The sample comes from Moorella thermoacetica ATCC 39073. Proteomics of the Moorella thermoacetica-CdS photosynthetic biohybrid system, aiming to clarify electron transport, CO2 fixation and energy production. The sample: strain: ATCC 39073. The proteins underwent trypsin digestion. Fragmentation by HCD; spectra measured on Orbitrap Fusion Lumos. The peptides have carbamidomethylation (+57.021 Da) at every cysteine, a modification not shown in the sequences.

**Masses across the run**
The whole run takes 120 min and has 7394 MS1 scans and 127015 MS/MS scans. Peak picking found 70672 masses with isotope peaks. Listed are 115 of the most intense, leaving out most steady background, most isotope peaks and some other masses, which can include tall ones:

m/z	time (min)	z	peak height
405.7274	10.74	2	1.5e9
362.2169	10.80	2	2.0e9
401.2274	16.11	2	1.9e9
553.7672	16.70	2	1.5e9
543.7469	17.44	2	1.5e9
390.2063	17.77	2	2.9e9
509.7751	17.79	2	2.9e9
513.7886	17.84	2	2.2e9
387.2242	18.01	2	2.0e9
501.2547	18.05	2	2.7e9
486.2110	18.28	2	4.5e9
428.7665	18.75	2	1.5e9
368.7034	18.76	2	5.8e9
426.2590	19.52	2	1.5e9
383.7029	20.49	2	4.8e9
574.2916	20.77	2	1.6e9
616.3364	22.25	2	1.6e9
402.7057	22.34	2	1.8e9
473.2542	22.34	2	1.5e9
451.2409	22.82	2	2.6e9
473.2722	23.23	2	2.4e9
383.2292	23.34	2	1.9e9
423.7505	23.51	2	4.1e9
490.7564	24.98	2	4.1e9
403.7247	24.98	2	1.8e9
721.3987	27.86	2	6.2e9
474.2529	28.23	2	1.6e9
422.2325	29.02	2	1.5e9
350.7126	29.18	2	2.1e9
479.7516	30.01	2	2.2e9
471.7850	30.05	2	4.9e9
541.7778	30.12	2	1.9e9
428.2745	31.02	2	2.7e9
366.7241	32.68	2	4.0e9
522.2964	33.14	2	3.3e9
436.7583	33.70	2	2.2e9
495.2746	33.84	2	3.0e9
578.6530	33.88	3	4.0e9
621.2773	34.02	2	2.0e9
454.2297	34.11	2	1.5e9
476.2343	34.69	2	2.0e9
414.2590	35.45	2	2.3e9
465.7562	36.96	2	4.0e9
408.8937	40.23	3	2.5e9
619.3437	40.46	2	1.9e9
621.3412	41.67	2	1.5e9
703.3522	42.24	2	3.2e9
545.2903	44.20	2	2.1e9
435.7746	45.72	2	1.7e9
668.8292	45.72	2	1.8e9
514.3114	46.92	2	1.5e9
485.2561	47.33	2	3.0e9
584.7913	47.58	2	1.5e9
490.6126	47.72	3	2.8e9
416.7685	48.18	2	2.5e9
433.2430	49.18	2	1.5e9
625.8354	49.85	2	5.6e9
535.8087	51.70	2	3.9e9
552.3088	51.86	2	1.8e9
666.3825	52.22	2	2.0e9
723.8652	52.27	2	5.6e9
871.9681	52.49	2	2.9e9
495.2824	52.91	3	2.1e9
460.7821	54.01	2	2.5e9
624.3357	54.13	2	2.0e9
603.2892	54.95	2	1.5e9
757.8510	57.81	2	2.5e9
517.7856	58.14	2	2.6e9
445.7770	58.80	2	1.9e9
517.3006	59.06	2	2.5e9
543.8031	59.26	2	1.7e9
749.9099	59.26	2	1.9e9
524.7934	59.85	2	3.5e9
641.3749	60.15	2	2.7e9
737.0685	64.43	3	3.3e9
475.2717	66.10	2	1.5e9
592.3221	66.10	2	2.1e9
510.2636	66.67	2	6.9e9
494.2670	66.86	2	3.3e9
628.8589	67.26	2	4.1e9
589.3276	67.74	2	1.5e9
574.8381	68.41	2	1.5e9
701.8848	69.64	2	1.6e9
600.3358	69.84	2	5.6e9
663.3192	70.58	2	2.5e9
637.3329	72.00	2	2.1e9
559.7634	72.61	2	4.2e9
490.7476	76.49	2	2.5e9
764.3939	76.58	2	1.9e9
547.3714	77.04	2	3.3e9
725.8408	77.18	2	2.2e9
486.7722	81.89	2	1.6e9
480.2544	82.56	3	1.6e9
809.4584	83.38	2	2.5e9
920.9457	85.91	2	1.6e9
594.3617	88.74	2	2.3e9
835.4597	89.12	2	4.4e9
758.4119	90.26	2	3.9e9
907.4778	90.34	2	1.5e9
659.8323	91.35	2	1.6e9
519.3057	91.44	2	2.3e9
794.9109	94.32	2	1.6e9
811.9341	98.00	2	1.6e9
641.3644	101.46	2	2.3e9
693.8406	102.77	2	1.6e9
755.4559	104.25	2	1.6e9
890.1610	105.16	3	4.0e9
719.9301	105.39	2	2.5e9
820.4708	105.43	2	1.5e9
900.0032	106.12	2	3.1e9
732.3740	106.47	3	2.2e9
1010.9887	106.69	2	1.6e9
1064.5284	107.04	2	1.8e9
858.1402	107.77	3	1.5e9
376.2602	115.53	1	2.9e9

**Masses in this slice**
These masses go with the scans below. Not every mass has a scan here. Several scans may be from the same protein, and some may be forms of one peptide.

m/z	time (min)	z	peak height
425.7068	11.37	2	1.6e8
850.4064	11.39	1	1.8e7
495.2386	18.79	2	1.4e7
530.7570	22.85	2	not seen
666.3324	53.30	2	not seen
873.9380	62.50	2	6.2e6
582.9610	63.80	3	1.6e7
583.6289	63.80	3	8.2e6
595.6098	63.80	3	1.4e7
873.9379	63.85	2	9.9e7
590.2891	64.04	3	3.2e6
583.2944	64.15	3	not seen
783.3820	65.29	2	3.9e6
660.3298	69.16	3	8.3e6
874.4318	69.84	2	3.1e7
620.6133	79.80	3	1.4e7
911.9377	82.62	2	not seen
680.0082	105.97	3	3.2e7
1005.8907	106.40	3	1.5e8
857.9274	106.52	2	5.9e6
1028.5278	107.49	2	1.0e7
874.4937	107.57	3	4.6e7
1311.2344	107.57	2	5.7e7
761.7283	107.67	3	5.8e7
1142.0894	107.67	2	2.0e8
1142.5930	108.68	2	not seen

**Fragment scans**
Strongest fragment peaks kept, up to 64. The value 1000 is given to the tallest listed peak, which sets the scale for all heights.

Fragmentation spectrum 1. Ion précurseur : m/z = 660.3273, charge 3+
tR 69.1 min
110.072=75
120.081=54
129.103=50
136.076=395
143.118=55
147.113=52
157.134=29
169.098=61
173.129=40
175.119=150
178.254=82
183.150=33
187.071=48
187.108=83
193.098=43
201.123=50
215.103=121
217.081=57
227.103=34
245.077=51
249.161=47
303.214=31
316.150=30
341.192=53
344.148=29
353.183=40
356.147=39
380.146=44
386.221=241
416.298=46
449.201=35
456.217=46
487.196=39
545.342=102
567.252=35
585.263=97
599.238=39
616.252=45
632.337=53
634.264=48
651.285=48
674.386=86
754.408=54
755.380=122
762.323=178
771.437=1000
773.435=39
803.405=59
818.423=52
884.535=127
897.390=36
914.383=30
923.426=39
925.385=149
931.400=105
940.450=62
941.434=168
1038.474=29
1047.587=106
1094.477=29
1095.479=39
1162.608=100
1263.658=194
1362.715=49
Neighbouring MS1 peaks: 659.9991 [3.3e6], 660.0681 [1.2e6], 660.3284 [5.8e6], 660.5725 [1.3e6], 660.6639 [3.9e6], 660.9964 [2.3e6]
ID: VDEGN[+0.9840]TVTDYLPEEIKR [probable]
Source protein: Elongation factor G (Moth_1142, Q2RJD3)
Assigned peaks:
- imm(Y), 136.076
- internal TV-28, 173.129
- y1, 175.119
- internal EG, 187.071
- a2, 187.108
- internal TV, 201.123
- b2, 215.103
- internal N[+0.9840]T, 217.081
- internal PE, 227.103
- internal DE, 245.077
- y2, 303.214
- a3, 316.150
- b3, 344.148
- internal PEE, 356.147
- internal TDY, 380.146
- y6^2, 386.221
- y3, 416.298
- y4, 545.342
- y10^2, 632.337
- y5, 674.386
- y6-17, 754.408
- y6, 771.437
- y14^2, 818.423
- b9-18, 914.383
- y16^2, 940.450
- y8, 1047.587
- y9, 1162.608
- y10, 1263.658
- y11, 1362.715

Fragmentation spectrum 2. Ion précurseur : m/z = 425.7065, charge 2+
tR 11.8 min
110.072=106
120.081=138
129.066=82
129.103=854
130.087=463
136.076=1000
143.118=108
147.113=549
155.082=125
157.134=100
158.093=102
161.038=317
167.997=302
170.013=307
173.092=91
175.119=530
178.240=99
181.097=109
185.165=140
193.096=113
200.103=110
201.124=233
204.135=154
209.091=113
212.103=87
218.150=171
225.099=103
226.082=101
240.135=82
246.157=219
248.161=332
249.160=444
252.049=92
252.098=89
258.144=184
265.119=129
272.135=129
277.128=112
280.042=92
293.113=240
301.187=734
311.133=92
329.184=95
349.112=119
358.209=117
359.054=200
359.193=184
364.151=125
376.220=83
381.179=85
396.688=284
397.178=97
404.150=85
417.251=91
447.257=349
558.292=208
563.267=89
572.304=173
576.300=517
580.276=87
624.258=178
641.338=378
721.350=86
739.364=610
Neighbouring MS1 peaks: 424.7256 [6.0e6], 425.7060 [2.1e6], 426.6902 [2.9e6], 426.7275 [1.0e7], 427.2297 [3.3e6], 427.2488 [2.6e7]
ID: ENANFQK [favoured]
Source protein: Elongation factor G (Moth_1142, Q2RJD3), if the peptide is right
Assigned peaks:
- imm(F), 120.081
- y1-18, 129.103
- y1-17, 130.087
- y1, 147.113
- b2-18, 226.082
- y2-17, 258.144
- y6, 721.350

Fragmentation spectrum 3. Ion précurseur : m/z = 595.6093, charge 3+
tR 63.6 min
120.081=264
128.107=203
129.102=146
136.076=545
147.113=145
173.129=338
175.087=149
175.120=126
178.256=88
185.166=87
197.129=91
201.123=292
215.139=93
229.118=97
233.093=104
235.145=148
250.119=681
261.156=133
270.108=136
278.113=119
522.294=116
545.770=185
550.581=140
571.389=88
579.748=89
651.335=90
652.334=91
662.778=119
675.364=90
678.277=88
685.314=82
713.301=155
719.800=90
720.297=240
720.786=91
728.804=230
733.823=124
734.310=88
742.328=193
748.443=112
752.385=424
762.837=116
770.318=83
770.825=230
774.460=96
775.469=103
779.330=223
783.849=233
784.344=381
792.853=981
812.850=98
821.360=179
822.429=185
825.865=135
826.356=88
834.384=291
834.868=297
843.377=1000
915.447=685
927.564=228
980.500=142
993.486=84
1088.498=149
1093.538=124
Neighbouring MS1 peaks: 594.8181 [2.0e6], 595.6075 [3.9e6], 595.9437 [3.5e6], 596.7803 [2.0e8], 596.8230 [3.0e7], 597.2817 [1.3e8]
ID: unknown

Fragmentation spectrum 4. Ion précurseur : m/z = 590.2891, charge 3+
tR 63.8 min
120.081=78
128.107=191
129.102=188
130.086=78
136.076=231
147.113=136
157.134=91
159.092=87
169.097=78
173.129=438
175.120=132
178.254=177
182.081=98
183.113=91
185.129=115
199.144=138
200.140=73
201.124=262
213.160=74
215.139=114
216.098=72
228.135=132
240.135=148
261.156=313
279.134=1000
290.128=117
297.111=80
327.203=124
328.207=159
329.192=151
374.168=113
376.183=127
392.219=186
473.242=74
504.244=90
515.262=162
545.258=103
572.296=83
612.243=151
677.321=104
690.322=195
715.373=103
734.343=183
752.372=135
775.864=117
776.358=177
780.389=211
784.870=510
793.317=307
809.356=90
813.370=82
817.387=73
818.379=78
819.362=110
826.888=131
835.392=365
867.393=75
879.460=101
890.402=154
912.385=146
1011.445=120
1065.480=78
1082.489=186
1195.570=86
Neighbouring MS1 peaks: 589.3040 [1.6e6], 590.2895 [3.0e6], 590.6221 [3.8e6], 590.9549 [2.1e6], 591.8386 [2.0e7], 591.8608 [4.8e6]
ID: no peptide assigned

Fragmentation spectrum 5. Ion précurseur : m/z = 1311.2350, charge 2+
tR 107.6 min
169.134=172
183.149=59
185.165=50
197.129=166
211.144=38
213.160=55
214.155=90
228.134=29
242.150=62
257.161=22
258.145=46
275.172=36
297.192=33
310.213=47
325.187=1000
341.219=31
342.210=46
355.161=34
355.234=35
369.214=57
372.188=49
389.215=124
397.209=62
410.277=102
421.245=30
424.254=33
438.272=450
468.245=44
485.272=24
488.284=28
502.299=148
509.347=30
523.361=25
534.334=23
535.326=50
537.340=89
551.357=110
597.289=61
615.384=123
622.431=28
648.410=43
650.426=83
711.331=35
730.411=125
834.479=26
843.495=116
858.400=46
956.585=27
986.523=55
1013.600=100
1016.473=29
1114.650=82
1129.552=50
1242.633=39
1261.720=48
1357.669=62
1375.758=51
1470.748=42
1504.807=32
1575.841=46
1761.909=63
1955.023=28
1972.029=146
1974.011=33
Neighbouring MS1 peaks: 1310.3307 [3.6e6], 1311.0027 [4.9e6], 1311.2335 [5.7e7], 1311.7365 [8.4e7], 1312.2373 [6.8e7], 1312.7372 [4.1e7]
ID: IVPVQLPIGEAENFTGIIDILNQK [secure]
Source protein: Elongation factor G (Moth_1142, Q2RJD3)
Assigned peaks:
- a2, 185.165
- b2, 213.160
- y2-18, 257.161
- y2-17, 258.145
- y2, 275.172
- b3, 310.213
- internal PVQ, 325.187
- internal VQL, 341.219
- y3-17, 372.188
- y3, 389.215
- internal PIGE, 397.209
- internal VPVQ, 424.254
- internal PVQL, 438.272
- internal PIGEA, 468.245
- y4-17, 485.272
- y4, 502.299
- a5, 509.347
- internal PVQLP, 535.326
- b5, 537.340
- internal PIGEAE, 597.289
- y5, 615.384
- a6, 622.431
- internal PVQLPI, 648.410
- b6, 650.426
- y6, 730.411
- y7, 843.495
- y8, 956.585
- y18^2, 986.523
- y9, 1013.600
- y10, 1114.650
- y11, 1261.720
- y12, 1375.758
- y13, 1504.807
- y14, 1575.841
- y16, 1761.909
- y18-17, 1955.023
- y18, 1972.029

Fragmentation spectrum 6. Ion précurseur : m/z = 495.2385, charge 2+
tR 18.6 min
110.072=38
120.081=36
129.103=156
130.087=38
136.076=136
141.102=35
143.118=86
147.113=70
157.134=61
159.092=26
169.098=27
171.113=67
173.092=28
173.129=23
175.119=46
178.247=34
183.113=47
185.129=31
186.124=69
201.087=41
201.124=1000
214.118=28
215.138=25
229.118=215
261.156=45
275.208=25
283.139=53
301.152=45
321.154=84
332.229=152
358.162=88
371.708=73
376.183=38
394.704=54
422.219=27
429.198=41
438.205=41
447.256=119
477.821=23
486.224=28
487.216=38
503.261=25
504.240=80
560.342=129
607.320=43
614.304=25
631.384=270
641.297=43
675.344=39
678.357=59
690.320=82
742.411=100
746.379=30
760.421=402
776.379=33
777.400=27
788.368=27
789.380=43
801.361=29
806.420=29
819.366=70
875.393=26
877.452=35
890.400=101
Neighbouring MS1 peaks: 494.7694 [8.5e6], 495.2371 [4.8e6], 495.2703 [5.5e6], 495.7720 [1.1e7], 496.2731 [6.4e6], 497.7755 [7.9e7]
ID: VAEWQDNK [secure]
Source protein: Elongation factor G (Moth_1142, Q2RJD3)
Assigned peaks:
- y1-18, 129.103
- y1-17, 130.087
- a2, 143.118
- y1, 147.113
- imm(W), 159.092
- b2, 171.113
- y2, 261.156
- y3, 376.183
- y4-17, 487.216
- y4, 504.240
- y5, 690.320
- y6-18, 801.361
- y6, 819.366
- y7, 890.400

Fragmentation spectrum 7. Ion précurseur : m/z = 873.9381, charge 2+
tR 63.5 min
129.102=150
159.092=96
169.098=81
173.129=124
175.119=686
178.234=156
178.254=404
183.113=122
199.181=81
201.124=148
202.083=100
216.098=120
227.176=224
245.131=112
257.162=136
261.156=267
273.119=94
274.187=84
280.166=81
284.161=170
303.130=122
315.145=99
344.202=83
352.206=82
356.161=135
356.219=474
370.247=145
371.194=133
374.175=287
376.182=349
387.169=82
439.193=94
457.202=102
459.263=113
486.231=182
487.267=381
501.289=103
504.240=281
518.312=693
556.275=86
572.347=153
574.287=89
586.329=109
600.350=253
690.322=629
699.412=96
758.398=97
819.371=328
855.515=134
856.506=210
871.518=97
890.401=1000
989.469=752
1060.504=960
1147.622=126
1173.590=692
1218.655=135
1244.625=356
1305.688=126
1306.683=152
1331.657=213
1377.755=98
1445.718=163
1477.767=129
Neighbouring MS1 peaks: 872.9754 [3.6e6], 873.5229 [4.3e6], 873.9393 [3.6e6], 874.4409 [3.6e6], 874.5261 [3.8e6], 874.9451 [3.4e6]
Relative to scan 6, this peptide measures about 757.40 Da heavier. Recurring here: scan 6's y2, y3, y4, y5, y6 and y7.
ID: VTTNSALAVAEWQDNK [secure]
Source protein: Elongation factor G (Moth_1142, Q2RJD3)
Assigned peaks:
- y1-18, 129.102
- imm(W), 159.092
- a2, 173.129
- b2-18, 183.113
- b2, 201.124
- internal NS, 202.083
- internal TN, 216.098
- y2, 261.156
- internal NSA, 273.119
- b3-18, 284.161
- internal TNS, 303.130
- internal WQ, 315.145
- internal AVAE, 371.194
- y3, 376.182
- internal AEW, 387.169
- y4-18, 486.231
- y4, 504.240
- b6-18, 556.275
- b6, 574.287
- y5, 690.322
- b8, 758.398
- y6, 819.371
- y7, 890.401
- y8, 989.469
- y9, 1060.504
- y10, 1173.590
- y11, 1244.625
- y12, 1331.657
- y13, 1445.718

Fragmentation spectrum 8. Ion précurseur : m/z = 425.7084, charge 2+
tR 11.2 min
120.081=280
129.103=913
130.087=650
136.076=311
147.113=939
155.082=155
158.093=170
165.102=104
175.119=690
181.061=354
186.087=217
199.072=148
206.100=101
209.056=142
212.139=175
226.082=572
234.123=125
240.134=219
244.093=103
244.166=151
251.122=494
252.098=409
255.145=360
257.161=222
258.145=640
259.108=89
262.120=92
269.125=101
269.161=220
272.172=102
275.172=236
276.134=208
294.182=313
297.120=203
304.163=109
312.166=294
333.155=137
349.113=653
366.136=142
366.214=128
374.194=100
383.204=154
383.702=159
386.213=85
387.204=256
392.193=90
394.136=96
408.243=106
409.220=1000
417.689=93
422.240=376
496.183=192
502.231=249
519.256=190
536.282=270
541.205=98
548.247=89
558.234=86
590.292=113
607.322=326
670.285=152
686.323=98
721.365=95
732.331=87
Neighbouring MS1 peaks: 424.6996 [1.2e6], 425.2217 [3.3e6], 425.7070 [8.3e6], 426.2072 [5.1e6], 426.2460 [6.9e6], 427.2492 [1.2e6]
ID: ENANFQK [secure]
Source protein: Elongation factor G (Moth_1142, Q2RJD3)
Assigned peaks:
- imm(F), 120.081
- y1-18, 129.103
- y1-17, 130.087
- y1, 147.113
- b2-18, 226.082
- b2, 244.093
- y2-18, 257.161
- y2-17, 258.145
- y2, 275.172
- b3-18, 297.120
- y5^2, 304.163
- internal ANF, 333.155
- y3, 422.240
- y4-17, 519.256
- y4, 536.282
- b5-18, 558.234
- y5-17, 590.292
- y5, 607.322
- y6, 721.365

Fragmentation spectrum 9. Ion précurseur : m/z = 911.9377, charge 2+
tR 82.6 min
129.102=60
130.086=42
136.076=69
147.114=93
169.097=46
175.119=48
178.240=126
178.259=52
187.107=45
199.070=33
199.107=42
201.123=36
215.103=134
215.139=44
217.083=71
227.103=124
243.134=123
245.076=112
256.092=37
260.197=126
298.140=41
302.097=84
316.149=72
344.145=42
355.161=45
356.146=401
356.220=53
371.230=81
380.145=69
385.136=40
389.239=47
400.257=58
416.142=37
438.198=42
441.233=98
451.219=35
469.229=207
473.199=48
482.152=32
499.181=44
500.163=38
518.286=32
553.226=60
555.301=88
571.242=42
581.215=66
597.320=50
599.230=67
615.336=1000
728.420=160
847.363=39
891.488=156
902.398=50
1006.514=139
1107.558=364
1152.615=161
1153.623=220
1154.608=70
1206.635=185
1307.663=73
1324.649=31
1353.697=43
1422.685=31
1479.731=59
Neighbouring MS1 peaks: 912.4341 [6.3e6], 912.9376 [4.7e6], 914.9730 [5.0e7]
Compared with scan 1, this peptide measures about 156.10 Da lighter. Recurring here: scan 1's b2 and b3. Moved by the same mass: that scan's y2 to 147.114 (y1 here), y3 to 260.197 (y2 here), y4 to 389.239 (y3 here), y5 to 518.286 (y4 here), y6 to 615.336 (y5 here).
ID: VDEGN[+0.9840]TVTDYLPEEIK [secure]
Source protein: Elongation factor G (Moth_1142, Q2RJD3)
Assigned peaks:
- y1-18, 129.102
- y1-17, 130.086
- imm(Y), 136.076
- y1, 147.114
- a2, 187.107
- internal N[+0.9840]T-18, 199.070
- internal PE-28, 199.107
- internal TV, 201.123
- b2, 215.103
- internal EI-28, 215.139
- internal N[+0.9840]T, 217.083
- internal PE, 227.103
- internal EI, 243.134
- internal DE, 245.076
- y2, 260.197
- internal DEG, 302.097
- a3, 316.149
- b3, 344.145
- internal PEE, 356.146
- y3-18, 371.230
- internal TDY, 380.145
- y3, 389.239
- internal LPEE, 469.229
- y4, 518.286
- y5-18, 597.320
- b6-18, 599.230
- y5, 615.336
- y6, 728.420
- y7, 891.488
- y8, 1006.514
- y9, 1107.558
- y10, 1206.635
- y11, 1307.663
- y12, 1422.685
- y13, 1479.731

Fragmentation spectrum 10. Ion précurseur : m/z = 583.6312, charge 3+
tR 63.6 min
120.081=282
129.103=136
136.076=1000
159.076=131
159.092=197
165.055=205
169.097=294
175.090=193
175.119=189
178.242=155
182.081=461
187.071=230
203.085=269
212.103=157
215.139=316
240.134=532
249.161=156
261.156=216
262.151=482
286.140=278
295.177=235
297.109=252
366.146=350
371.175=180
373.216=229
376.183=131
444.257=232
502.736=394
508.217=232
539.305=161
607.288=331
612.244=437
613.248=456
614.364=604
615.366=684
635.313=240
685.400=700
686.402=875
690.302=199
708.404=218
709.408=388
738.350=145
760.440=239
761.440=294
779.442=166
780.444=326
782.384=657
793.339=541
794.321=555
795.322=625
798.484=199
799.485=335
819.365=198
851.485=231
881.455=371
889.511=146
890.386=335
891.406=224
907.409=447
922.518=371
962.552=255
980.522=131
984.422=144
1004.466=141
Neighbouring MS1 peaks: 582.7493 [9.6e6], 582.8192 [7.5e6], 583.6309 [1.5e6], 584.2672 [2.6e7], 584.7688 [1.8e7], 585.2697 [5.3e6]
ID: VTTNSALAVAEWQDNK at M+2 [uncertain]
Source protein: Elongation factor G (Moth_1142, Q2RJD3), if the peptide is right
Assigned peaks:
- y1-18, 129.103
- imm(W), 159.092
- y2, 261.156
- y3, 376.183
- y6, 819.365
- y7, 890.386

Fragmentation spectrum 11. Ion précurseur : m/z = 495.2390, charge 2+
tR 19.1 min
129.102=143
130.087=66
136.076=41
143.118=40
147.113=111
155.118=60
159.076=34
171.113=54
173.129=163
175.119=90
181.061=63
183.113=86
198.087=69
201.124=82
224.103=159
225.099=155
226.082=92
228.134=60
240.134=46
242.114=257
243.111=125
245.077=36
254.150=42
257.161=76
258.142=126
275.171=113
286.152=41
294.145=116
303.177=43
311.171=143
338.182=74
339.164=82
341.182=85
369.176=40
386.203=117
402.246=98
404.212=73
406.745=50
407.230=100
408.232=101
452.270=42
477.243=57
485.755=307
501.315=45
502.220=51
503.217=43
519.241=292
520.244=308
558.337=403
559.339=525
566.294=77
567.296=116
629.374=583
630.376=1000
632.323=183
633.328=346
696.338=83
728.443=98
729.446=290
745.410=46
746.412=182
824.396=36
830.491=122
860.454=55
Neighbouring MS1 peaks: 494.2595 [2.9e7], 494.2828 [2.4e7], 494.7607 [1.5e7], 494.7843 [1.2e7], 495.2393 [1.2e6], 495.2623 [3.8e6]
ID: no confident match

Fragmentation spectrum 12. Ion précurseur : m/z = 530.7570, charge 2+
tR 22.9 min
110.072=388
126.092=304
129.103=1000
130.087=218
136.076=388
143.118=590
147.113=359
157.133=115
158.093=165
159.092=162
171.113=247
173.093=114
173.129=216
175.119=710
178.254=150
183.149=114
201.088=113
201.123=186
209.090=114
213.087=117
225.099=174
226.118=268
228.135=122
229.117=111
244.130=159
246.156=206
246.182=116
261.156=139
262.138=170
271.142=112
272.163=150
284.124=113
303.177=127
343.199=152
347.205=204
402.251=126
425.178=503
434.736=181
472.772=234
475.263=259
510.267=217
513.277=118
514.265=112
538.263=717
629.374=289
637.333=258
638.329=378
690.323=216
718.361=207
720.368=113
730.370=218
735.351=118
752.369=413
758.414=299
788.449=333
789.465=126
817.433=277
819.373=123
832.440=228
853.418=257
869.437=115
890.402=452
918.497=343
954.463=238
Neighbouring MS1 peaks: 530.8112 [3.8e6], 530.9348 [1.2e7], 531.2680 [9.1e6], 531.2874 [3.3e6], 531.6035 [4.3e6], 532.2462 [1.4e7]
Compared with scan 6, this peptide measures about 71.04 Da heavier. The peaks in common include that scan's y1, y2, y5, y6 and y7.
ID: AVAEWQDNK [secure]
Source protein: Elongation factor G (Moth_1142, Q2RJD3)
Assigned peaks:
- y1-18, 129.103
- y1-17, 130.087
- a2, 143.118
- y1, 147.113
- imm(W), 159.092
- b2, 171.113
- y2-17, 244.130
- y2, 261.156
- y5, 690.323
- y6, 819.373
- y7, 890.402

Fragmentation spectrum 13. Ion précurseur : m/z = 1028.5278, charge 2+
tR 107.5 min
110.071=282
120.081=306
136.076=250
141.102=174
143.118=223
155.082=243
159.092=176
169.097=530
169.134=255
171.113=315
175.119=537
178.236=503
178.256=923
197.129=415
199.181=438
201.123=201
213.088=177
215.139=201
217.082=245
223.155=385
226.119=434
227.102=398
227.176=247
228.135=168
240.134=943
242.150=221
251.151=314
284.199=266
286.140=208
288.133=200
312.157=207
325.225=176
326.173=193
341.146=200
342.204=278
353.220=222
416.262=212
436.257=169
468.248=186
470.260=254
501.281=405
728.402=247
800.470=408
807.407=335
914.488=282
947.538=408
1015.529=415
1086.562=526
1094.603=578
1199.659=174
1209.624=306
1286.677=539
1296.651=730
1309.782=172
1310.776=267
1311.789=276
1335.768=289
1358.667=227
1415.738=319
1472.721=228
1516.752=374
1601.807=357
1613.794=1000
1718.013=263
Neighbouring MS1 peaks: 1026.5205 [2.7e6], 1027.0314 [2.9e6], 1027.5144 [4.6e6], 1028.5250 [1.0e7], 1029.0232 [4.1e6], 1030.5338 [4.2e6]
ID: LLDTPGYSDFFGEVVGALR [secure]
Source protein: Elongation factor G (Moth_1142, Q2RJD3)
Assigned peaks:
- imm(F), 120.081
- imm(Y), 136.076
- y1, 175.119
- a2, 199.181
- b2, 227.176
- internal VGA, 228.135
- internal GAL, 242.150
- internal GEV, 286.140
- b3, 342.204
- y4, 416.262
- y8, 800.470
- y15^2, 807.407
- y9, 947.538
- y10, 1094.603
- y11, 1209.624
- y12, 1296.651
- y14, 1516.752
- y15, 1613.794

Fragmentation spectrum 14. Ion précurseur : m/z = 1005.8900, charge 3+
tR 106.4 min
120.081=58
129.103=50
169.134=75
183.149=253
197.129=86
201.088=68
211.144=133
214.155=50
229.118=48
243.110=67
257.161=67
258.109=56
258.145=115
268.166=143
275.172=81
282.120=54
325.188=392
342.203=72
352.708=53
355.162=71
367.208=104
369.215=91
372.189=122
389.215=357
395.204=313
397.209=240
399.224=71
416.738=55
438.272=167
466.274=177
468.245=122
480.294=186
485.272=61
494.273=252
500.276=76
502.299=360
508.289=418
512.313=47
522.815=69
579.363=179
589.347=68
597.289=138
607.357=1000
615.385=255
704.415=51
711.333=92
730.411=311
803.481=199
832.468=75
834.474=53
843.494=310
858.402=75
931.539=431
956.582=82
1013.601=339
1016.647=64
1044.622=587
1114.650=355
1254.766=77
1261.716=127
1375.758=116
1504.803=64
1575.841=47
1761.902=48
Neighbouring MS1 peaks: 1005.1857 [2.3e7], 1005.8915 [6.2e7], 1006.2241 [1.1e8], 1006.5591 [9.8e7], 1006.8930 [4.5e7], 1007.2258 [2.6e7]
Relative to scan 5, this peptide measures about 394.19 Da heavier. The peaks in common include scan 5's y8, y9, y10, y11, y12, y13, y14 and y16. Moved by the same mass: that scan's b2 to 607.357 (b6 here), b3 to 704.415 (b7 here), b5 to 931.539 (b9 here), b6 to 1044.622 (b10 here).
ID: LSGHIVPVQLPIGEAENFTGIIDILNQK [secure]
Source protein: Elongation factor G (Moth_1142, Q2RJD3)
Assigned peaks:
- imm(F), 120.081
- y1-18, 129.103
- internal VP-28, 169.134
- internal LP-28, 183.149
- internal VP, 197.129
- internal EA, 201.088
- internal LP, 211.144
- internal ID, 229.118
- internal NQ, 243.110
- y2-18, 257.161
- internal GEA, 258.109
- b3, 258.145
- internal PIG, 268.166
- y2, 275.172
- internal SGH, 282.120
- internal PVQ, 325.188
- internal IID, 342.203
- b7^2, 352.708
- a4, 367.208
- y3-17, 372.189
- y3, 389.215
- b4, 395.204
- internal PIGE, 397.209
- internal GIID, 399.224
- internal PVQL, 438.272
- b9^2, 466.274
- internal PIGEA, 468.245
- a5, 480.294
- y4-17, 485.272
- y4, 502.299
- b5, 508.289
- b10^2, 522.815
- a6, 579.363
- b6-18, 589.347
- internal PIGEAE, 597.289
- b6, 607.357
- y5, 615.385
- b7, 704.415
- y6, 730.411
- b8, 803.481
- y7, 843.494
- b9, 931.539
- y8, 956.582
- y9, 1013.601
- b10, 1044.622
- y10, 1114.650
- b12, 1254.766
- y11, 1261.716
- y12, 1375.758
- y13, 1504.803
- y14, 1575.841
- y16, 1761.902

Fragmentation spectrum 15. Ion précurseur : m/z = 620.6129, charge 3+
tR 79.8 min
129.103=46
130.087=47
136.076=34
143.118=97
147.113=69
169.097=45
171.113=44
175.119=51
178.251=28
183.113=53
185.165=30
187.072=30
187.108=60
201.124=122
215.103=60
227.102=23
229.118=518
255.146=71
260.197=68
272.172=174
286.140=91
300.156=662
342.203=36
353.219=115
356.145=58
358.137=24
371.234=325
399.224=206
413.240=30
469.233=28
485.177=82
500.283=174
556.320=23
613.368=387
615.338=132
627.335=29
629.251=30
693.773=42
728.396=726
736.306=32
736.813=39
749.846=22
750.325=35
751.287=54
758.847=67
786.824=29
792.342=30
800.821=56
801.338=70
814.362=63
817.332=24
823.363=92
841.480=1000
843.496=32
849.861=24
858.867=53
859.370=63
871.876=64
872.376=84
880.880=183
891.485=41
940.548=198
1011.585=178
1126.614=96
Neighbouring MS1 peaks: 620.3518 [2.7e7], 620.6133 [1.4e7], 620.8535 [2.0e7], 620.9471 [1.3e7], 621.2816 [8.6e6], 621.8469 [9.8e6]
ID: VDEGNTVTDYLPEEIK with a calcium ion in place of two protons (+37.947 Da) (unlocalised) [uncertain]
Source protein: Elongation factor G (Moth_1142, Q2RJD3), if the peptide is right
Assigned peaks:
- y1-18, 129.103
- y1-17, 130.087
- imm(Y), 136.076
- y1, 147.113
- a2, 187.108
- b2, 215.103
- y2, 260.197
- y3-18, 371.234
- y5, 615.338
- y13-18^2, 749.846
- y13^2, 758.847
- y14-18^2, 814.362
- y14^2, 823.363
- y15-18^2, 871.876
- y15-17^2, 872.376
- y15^2, 880.880
- y7, 891.485

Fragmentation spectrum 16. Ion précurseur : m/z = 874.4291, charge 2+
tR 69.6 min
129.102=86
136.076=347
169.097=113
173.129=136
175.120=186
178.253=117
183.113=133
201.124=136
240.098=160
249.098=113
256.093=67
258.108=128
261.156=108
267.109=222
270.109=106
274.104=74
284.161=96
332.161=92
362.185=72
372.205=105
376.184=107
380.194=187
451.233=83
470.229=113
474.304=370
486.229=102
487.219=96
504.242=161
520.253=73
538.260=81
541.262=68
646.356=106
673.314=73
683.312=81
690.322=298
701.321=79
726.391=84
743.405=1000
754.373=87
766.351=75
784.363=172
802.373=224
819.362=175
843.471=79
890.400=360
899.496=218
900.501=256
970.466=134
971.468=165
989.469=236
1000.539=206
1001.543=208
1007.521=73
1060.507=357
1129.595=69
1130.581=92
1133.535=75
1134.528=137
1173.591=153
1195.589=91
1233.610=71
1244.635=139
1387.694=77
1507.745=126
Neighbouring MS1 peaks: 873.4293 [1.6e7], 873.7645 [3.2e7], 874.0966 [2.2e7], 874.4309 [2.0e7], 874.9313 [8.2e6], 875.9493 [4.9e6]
Relative to scan 7, this peptide measures about 0.98 Da heavier. The peaks in common include that scan's y3, y4, y5, y6, y7, y8, y9 and y10.
ID: VTTN[+0.9840]SALAVAEWQDNK [probable]
Source protein: Elongation factor G (Moth_1142, Q2RJD3)
Assigned peaks:
- y1-18, 129.102
- a2, 173.129
- b2-18, 183.113
- b2, 201.124
- internal N[+0.9840]SA-18, 256.093
- y2, 261.156
- internal N[+0.9840]SA, 274.104
- b3-18, 284.161
- y3, 376.184
- y4-18, 486.229
- y4-17, 487.219
- y4, 504.242
- y5, 690.322
- y6, 819.362
- y7, 890.400
- y8-18, 971.468
- y8, 989.469
- y9, 1060.507
- y10, 1173.591

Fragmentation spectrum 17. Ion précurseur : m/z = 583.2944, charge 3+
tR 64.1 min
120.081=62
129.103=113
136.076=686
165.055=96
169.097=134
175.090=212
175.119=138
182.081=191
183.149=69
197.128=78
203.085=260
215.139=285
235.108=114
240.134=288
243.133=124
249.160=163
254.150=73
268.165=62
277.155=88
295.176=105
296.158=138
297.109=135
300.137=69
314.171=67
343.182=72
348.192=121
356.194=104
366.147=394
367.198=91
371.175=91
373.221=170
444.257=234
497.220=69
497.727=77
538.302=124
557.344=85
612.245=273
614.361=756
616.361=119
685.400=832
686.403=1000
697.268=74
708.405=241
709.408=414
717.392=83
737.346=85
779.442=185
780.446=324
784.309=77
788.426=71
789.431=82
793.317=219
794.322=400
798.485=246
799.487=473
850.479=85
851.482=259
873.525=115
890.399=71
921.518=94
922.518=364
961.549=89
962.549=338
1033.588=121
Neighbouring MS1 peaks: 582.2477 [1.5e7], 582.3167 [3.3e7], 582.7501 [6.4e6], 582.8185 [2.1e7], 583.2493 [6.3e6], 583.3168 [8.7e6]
ID: VTTNSALAVAEWQDNK at M+1 [uncertain]
Source protein: Elongation factor G (Moth_1142, Q2RJD3), if the peptide is right
Assigned peaks:
- y1-18, 129.103
- y7, 890.399

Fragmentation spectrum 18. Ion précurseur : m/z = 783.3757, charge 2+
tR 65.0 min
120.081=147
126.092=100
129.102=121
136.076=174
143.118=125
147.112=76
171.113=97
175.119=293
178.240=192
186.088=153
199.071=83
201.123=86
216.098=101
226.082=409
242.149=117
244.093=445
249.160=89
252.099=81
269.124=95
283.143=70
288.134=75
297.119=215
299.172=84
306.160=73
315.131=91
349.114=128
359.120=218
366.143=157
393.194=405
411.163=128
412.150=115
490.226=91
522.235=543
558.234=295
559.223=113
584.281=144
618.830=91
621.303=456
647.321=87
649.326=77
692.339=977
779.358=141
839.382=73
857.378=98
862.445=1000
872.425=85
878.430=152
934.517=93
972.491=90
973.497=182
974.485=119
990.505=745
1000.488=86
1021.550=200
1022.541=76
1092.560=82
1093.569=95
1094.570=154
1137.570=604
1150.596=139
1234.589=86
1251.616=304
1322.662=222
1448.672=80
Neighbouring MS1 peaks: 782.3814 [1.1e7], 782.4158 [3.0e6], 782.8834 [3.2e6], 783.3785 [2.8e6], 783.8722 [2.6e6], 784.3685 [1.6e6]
Relative to scan 8, this peptide measures about 715.33 Da heavier. Recurring here: scan 8's b2. Moved by the same mass: scan 8's y1 to 862.445 (y7 here), y2 to 990.505 (y8 here), y3 to 1137.570 (y9 here), y4 to 1251.616 (y10 here), y5 to 1322.662 (y11 here).
ID: ENANFQK[+42.0106]AVESMR [probable]
Source protein: Elongation factor G (Moth_1142, Q2RJD3)
Assigned peaks:
- imm(F), 120.081
- imm(K(ac)-17), 126.092
- imm(K(ac)), 143.118
- internal AV, 171.113
- y1, 175.119
- internal NA, 186.088
- a2, 216.098
- b2-18, 226.082
- internal K[+42.0106]A, 242.149
- b2, 244.093
- b3-18, 297.119
- internal QK[+42.0106], 299.172
- y2, 306.160
- b3, 315.131
- y3, 393.194
- b4-18, 411.163
- b4-17, 412.150
- y4, 522.235
- b5-18, 558.234
- y5, 621.303
- y6, 692.339
- b7-17, 857.378
- y7, 862.445
- y8-18, 972.491
- y8, 990.505
- y9, 1137.570
- y10-17, 1234.589
- y10, 1251.616
- y11, 1322.662

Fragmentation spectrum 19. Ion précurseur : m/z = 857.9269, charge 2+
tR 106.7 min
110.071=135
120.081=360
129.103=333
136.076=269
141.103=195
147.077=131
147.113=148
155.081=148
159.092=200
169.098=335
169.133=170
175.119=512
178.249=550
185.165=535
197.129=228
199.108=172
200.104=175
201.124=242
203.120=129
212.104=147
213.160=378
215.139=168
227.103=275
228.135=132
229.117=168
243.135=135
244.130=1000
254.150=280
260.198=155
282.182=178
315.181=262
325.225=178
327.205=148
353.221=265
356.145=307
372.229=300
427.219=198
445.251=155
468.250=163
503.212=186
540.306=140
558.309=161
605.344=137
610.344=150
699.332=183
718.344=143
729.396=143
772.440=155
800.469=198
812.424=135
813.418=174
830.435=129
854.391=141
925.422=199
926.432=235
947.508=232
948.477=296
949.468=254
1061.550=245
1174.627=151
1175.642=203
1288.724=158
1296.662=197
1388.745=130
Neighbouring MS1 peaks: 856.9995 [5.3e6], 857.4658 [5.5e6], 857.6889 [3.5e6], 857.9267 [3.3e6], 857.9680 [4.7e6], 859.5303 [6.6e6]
ID: TPGYSDFFGEVVGALR [uncertain]
Source protein: Elongation factor G (Moth_1142, Q2RJD3), if the peptide is right
Assigned peaks:
- imm(F), 120.081
- imm(Y), 136.076
- y1, 175.119
- b2, 199.108
- a3, 228.135
- y8, 800.469
- y12, 1296.662

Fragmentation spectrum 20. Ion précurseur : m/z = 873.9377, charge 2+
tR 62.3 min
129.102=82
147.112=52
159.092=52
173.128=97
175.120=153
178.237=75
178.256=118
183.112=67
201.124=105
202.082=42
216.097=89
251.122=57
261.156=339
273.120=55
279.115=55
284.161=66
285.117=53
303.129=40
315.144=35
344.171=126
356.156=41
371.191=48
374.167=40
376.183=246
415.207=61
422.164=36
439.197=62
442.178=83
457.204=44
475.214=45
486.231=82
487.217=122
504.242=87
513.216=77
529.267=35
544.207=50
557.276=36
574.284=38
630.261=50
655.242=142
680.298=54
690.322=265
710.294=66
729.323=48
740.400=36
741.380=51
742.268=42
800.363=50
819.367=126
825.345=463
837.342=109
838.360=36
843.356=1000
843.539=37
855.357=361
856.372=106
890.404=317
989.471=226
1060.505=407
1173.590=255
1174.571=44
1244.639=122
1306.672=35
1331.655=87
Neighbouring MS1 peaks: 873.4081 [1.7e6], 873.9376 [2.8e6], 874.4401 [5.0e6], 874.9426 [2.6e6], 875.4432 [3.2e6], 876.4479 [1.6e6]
Same precursor as scan 7. Recurring here: scan 7's y5, y6, y7, y8, y9, y10, y11 and y12.
ID: VTTNSALAVAEWQDNK [secure]
Source protein: Elongation factor G (Moth_1142, Q2RJD3)
Assigned peaks:
- y1-18, 129.102
- y1, 147.112
- imm(W), 159.092
- a2, 173.128
- b2-18, 183.112
- b2, 201.124
- internal NS, 202.082
- internal TN, 216.097
- y2, 261.156
- internal NSA, 273.120
- b3-18, 284.161
- internal TNS-18, 285.117
- internal TNS, 303.129
- internal WQ, 315.144
- internal AVAE, 371.191
- internal TNSA, 374.167
- y3, 376.183
- y4-18, 486.231
- y4-17, 487.217
- y4, 504.242
- b6, 574.284
- y5, 690.322
- b8-18, 740.400
- b8-17, 741.380
- y6, 819.367
- y7, 890.404
- y8, 989.471
- y9, 1060.505
- y10, 1173.590
- y11, 1244.639
- y12, 1331.655

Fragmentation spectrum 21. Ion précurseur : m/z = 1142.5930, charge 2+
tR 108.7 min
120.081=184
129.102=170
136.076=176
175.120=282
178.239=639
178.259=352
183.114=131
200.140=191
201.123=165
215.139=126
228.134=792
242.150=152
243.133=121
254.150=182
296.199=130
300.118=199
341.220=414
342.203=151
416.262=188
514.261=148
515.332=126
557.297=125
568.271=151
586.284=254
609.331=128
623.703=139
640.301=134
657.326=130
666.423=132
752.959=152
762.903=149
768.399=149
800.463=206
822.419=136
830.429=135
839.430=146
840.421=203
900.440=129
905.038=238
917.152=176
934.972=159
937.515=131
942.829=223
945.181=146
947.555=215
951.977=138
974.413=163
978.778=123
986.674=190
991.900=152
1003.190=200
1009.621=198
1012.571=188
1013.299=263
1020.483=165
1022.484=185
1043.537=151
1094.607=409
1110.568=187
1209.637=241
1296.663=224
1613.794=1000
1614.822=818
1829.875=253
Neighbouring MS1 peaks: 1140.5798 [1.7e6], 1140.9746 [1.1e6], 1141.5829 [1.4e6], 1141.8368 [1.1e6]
ID: INLLDTPGYSDFFGEVVGALR at M+1 [secure]
Source protein: Elongation factor G (Moth_1142, Q2RJD3)
Assigned peaks:
- imm(F), 120.081
- imm(Y), 136.076
- y1, 175.120
- a2, 200.140
- b2, 228.134
- internal GAL, 242.150
- b3, 341.220
- internal LLD, 342.203
- y4, 416.262
- y5, 515.332
- y8, 800.463
- y10, 1094.607
- y11, 1209.637
- y12, 1296.663
- y15, 1613.794
- y17, 1829.875

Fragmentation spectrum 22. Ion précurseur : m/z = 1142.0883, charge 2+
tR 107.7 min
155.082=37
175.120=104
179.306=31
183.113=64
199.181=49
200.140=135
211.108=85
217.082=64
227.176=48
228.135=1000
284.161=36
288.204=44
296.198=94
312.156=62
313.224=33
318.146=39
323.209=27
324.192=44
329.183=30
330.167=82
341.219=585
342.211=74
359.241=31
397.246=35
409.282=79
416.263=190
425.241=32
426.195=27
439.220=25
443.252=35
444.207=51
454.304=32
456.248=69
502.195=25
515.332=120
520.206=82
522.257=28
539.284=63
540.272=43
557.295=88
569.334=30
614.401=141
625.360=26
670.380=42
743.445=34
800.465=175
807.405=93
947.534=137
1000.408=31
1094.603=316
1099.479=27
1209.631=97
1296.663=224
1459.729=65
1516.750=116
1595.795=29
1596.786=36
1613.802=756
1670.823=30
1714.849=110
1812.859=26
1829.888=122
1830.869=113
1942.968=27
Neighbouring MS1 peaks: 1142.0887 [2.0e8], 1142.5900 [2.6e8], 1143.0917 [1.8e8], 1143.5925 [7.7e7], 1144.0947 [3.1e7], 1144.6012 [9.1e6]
Against scan 13, this peptide measures about 227.12 Da heavier. Recurring here: scan 13's y8, y9, y10, y11, y12, y14, y15 and y15^2. Shifted by that mass: that scan's b2 to 454.304 (b4 here), b3 to 569.334 (b5 here).
ID: INLLDTPGYSDFFGEVVGALR [secure]
Source protein: Elongation factor G (Moth_1142, Q2RJD3)
Assigned peaks:
- internal PG, 155.082
- y1, 175.120
- internal LL-28, 199.181
- a2, 200.140
- b2-17, 211.108
- internal DT, 217.082
- internal LL, 227.176
- b2, 228.135
- y2, 288.204
- internal LDT-18, 312.156
- a3, 313.224
- internal PGY, 318.146
- b3-18, 323.209
- b3-17, 324.192
- internal LDT, 330.167
- b3, 341.219
- y3-17, 342.211
- y3, 359.241
- y4, 416.263
- internal LLDT, 443.252
- b4, 454.304
- internal NLLD, 456.248
- y5, 515.332
- internal PGYSD, 520.206
- b5, 569.334
- y6, 614.401
- b6, 670.380
- y7, 743.445
- y8, 800.465
- y15^2, 807.405
- y9, 947.534
- y10, 1094.603
- y11, 1209.631
- y12, 1296.663
- y13, 1459.729
- y14, 1516.750
- y15-18, 1595.795
- y15-17, 1596.786
- y15, 1613.802
- y16, 1714.849
- y17-17, 1812.859
- y17, 1829.888
- y18, 1942.968

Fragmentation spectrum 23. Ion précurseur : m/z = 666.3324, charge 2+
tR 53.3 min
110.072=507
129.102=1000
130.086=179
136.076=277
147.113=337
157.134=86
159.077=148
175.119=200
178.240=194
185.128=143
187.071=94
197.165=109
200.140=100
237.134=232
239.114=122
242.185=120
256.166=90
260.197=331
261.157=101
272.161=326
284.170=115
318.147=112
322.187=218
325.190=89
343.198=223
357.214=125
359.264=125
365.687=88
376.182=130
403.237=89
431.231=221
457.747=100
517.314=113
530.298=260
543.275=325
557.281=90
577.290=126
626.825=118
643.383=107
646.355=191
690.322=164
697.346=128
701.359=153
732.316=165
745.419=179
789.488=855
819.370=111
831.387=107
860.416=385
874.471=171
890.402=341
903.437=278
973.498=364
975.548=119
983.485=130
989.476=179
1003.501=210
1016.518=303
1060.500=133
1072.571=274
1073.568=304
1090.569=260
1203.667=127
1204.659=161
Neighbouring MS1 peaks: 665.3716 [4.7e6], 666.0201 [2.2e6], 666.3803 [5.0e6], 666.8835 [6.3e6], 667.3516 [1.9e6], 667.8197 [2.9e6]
Relative to scan 12, the neutral mass is about 271.15 Da heavier. The peaks in common include scan 12's y1, y2, y5, y6 and y7.
ID: SALAVAEWQDNK [secure]
Source protein: Elongation factor G (Moth_1142, Q2RJD3)
Assigned peaks:
- y1-18, 129.102
- y1-17, 130.086
- y1, 147.113
- b2, 159.077
- y2, 261.157
- b3, 272.161
- b4-18, 325.190
- b4, 343.198
- y3, 376.182
- y5, 690.322
- y6, 819.370
- y7, 890.402
- y8, 989.476
- y9, 1060.500

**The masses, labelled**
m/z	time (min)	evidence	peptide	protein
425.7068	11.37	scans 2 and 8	ENANFQK	Elongation factor G (Q2RJD3)
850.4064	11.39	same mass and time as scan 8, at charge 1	ENANFQK	Elongation factor G (Q2RJD3)
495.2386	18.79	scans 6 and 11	VAEWQDNK	Elongation factor G (Q2RJD3)
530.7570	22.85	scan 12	AVAEWQDNK	Elongation factor G (Q2RJD3)
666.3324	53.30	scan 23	SALAVAEWQDNK	Elongation factor G (Q2RJD3)
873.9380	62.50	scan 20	VTTNSALAVAEWQDNK	Elongation factor G (Q2RJD3)
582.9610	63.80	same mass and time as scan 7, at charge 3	VTTNSALAVAEWQDNK	Elongation factor G (Q2RJD3)
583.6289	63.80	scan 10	VTTNSALAVAEWQDNK at M+2 (uncertain)	Elongation factor G (Q2RJD3), if the peptide is right
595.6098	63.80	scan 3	unlabelled	-
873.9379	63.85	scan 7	VTTNSALAVAEWQDNK	Elongation factor G (Q2RJD3)
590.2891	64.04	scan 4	unlabelled	-
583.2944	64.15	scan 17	VTTNSALAVAEWQDNK at M+1 (uncertain)	Elongation factor G (Q2RJD3), if the peptide is right
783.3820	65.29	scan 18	ENANFQK[+42.0106]AVESMR	Elongation factor G (Q2RJD3)
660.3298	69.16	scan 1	VDEGN[+0.9840]TVTDYLPEEIKR	Elongation factor G (Q2RJD3)
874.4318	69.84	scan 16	VTTN[+0.9840]SALAVAEWQDNK	Elongation factor G (Q2RJD3)
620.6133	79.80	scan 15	VDEGNTVTDYLPEEIK plus a calcium ion in place of two protons (+37.947 Da), site not determined (only a guess)	Elongation factor G (Q2RJD3), if the peptide is right
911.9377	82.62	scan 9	VDEGN[+0.9840]TVTDYLPEEIK	Elongation factor G (Q2RJD3)
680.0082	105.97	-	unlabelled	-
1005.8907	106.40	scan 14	LSGHIVPVQLPIGEAENFTGIIDILNQK	Elongation factor G (Q2RJD3)
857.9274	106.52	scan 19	TPGYSDFFGEVVGALR (only a guess)	Elongation factor G (Q2RJD3), if the peptide is right
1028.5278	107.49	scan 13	LLDTPGYSDFFGEVVGALR	Elongation factor G (Q2RJD3)
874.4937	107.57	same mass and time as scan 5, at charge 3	IVPVQLPIGEAENFTGIIDILNQK	Elongation factor G (Q2RJD3)
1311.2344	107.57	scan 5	IVPVQLPIGEAENFTGIIDILNQK	Elongation factor G (Q2RJD3)
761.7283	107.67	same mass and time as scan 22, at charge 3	INLLDTPGYSDFFGEVVGALR	Elongation factor G (Q2RJD3)
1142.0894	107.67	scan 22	INLLDTPGYSDFFGEVVGALR	Elongation factor G (Q2RJD3)
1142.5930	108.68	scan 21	INLLDTPGYSDFFGEVVGALR at M+1	Elongation factor G (Q2RJD3)

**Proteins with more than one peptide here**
- Scans 1, 5, 6, 7, 8, 9, 12, 13, 14, 16, 18, 20, 21, 22 and 23: 12 peptides of Elongation factor G (Moth_1142, Q2RJD3). These scans cover residues 42-58, 60-96, 139-151 and 154-181 of its 680 residues. Scans 2, 10, 15, 17 and 19 may belong here too.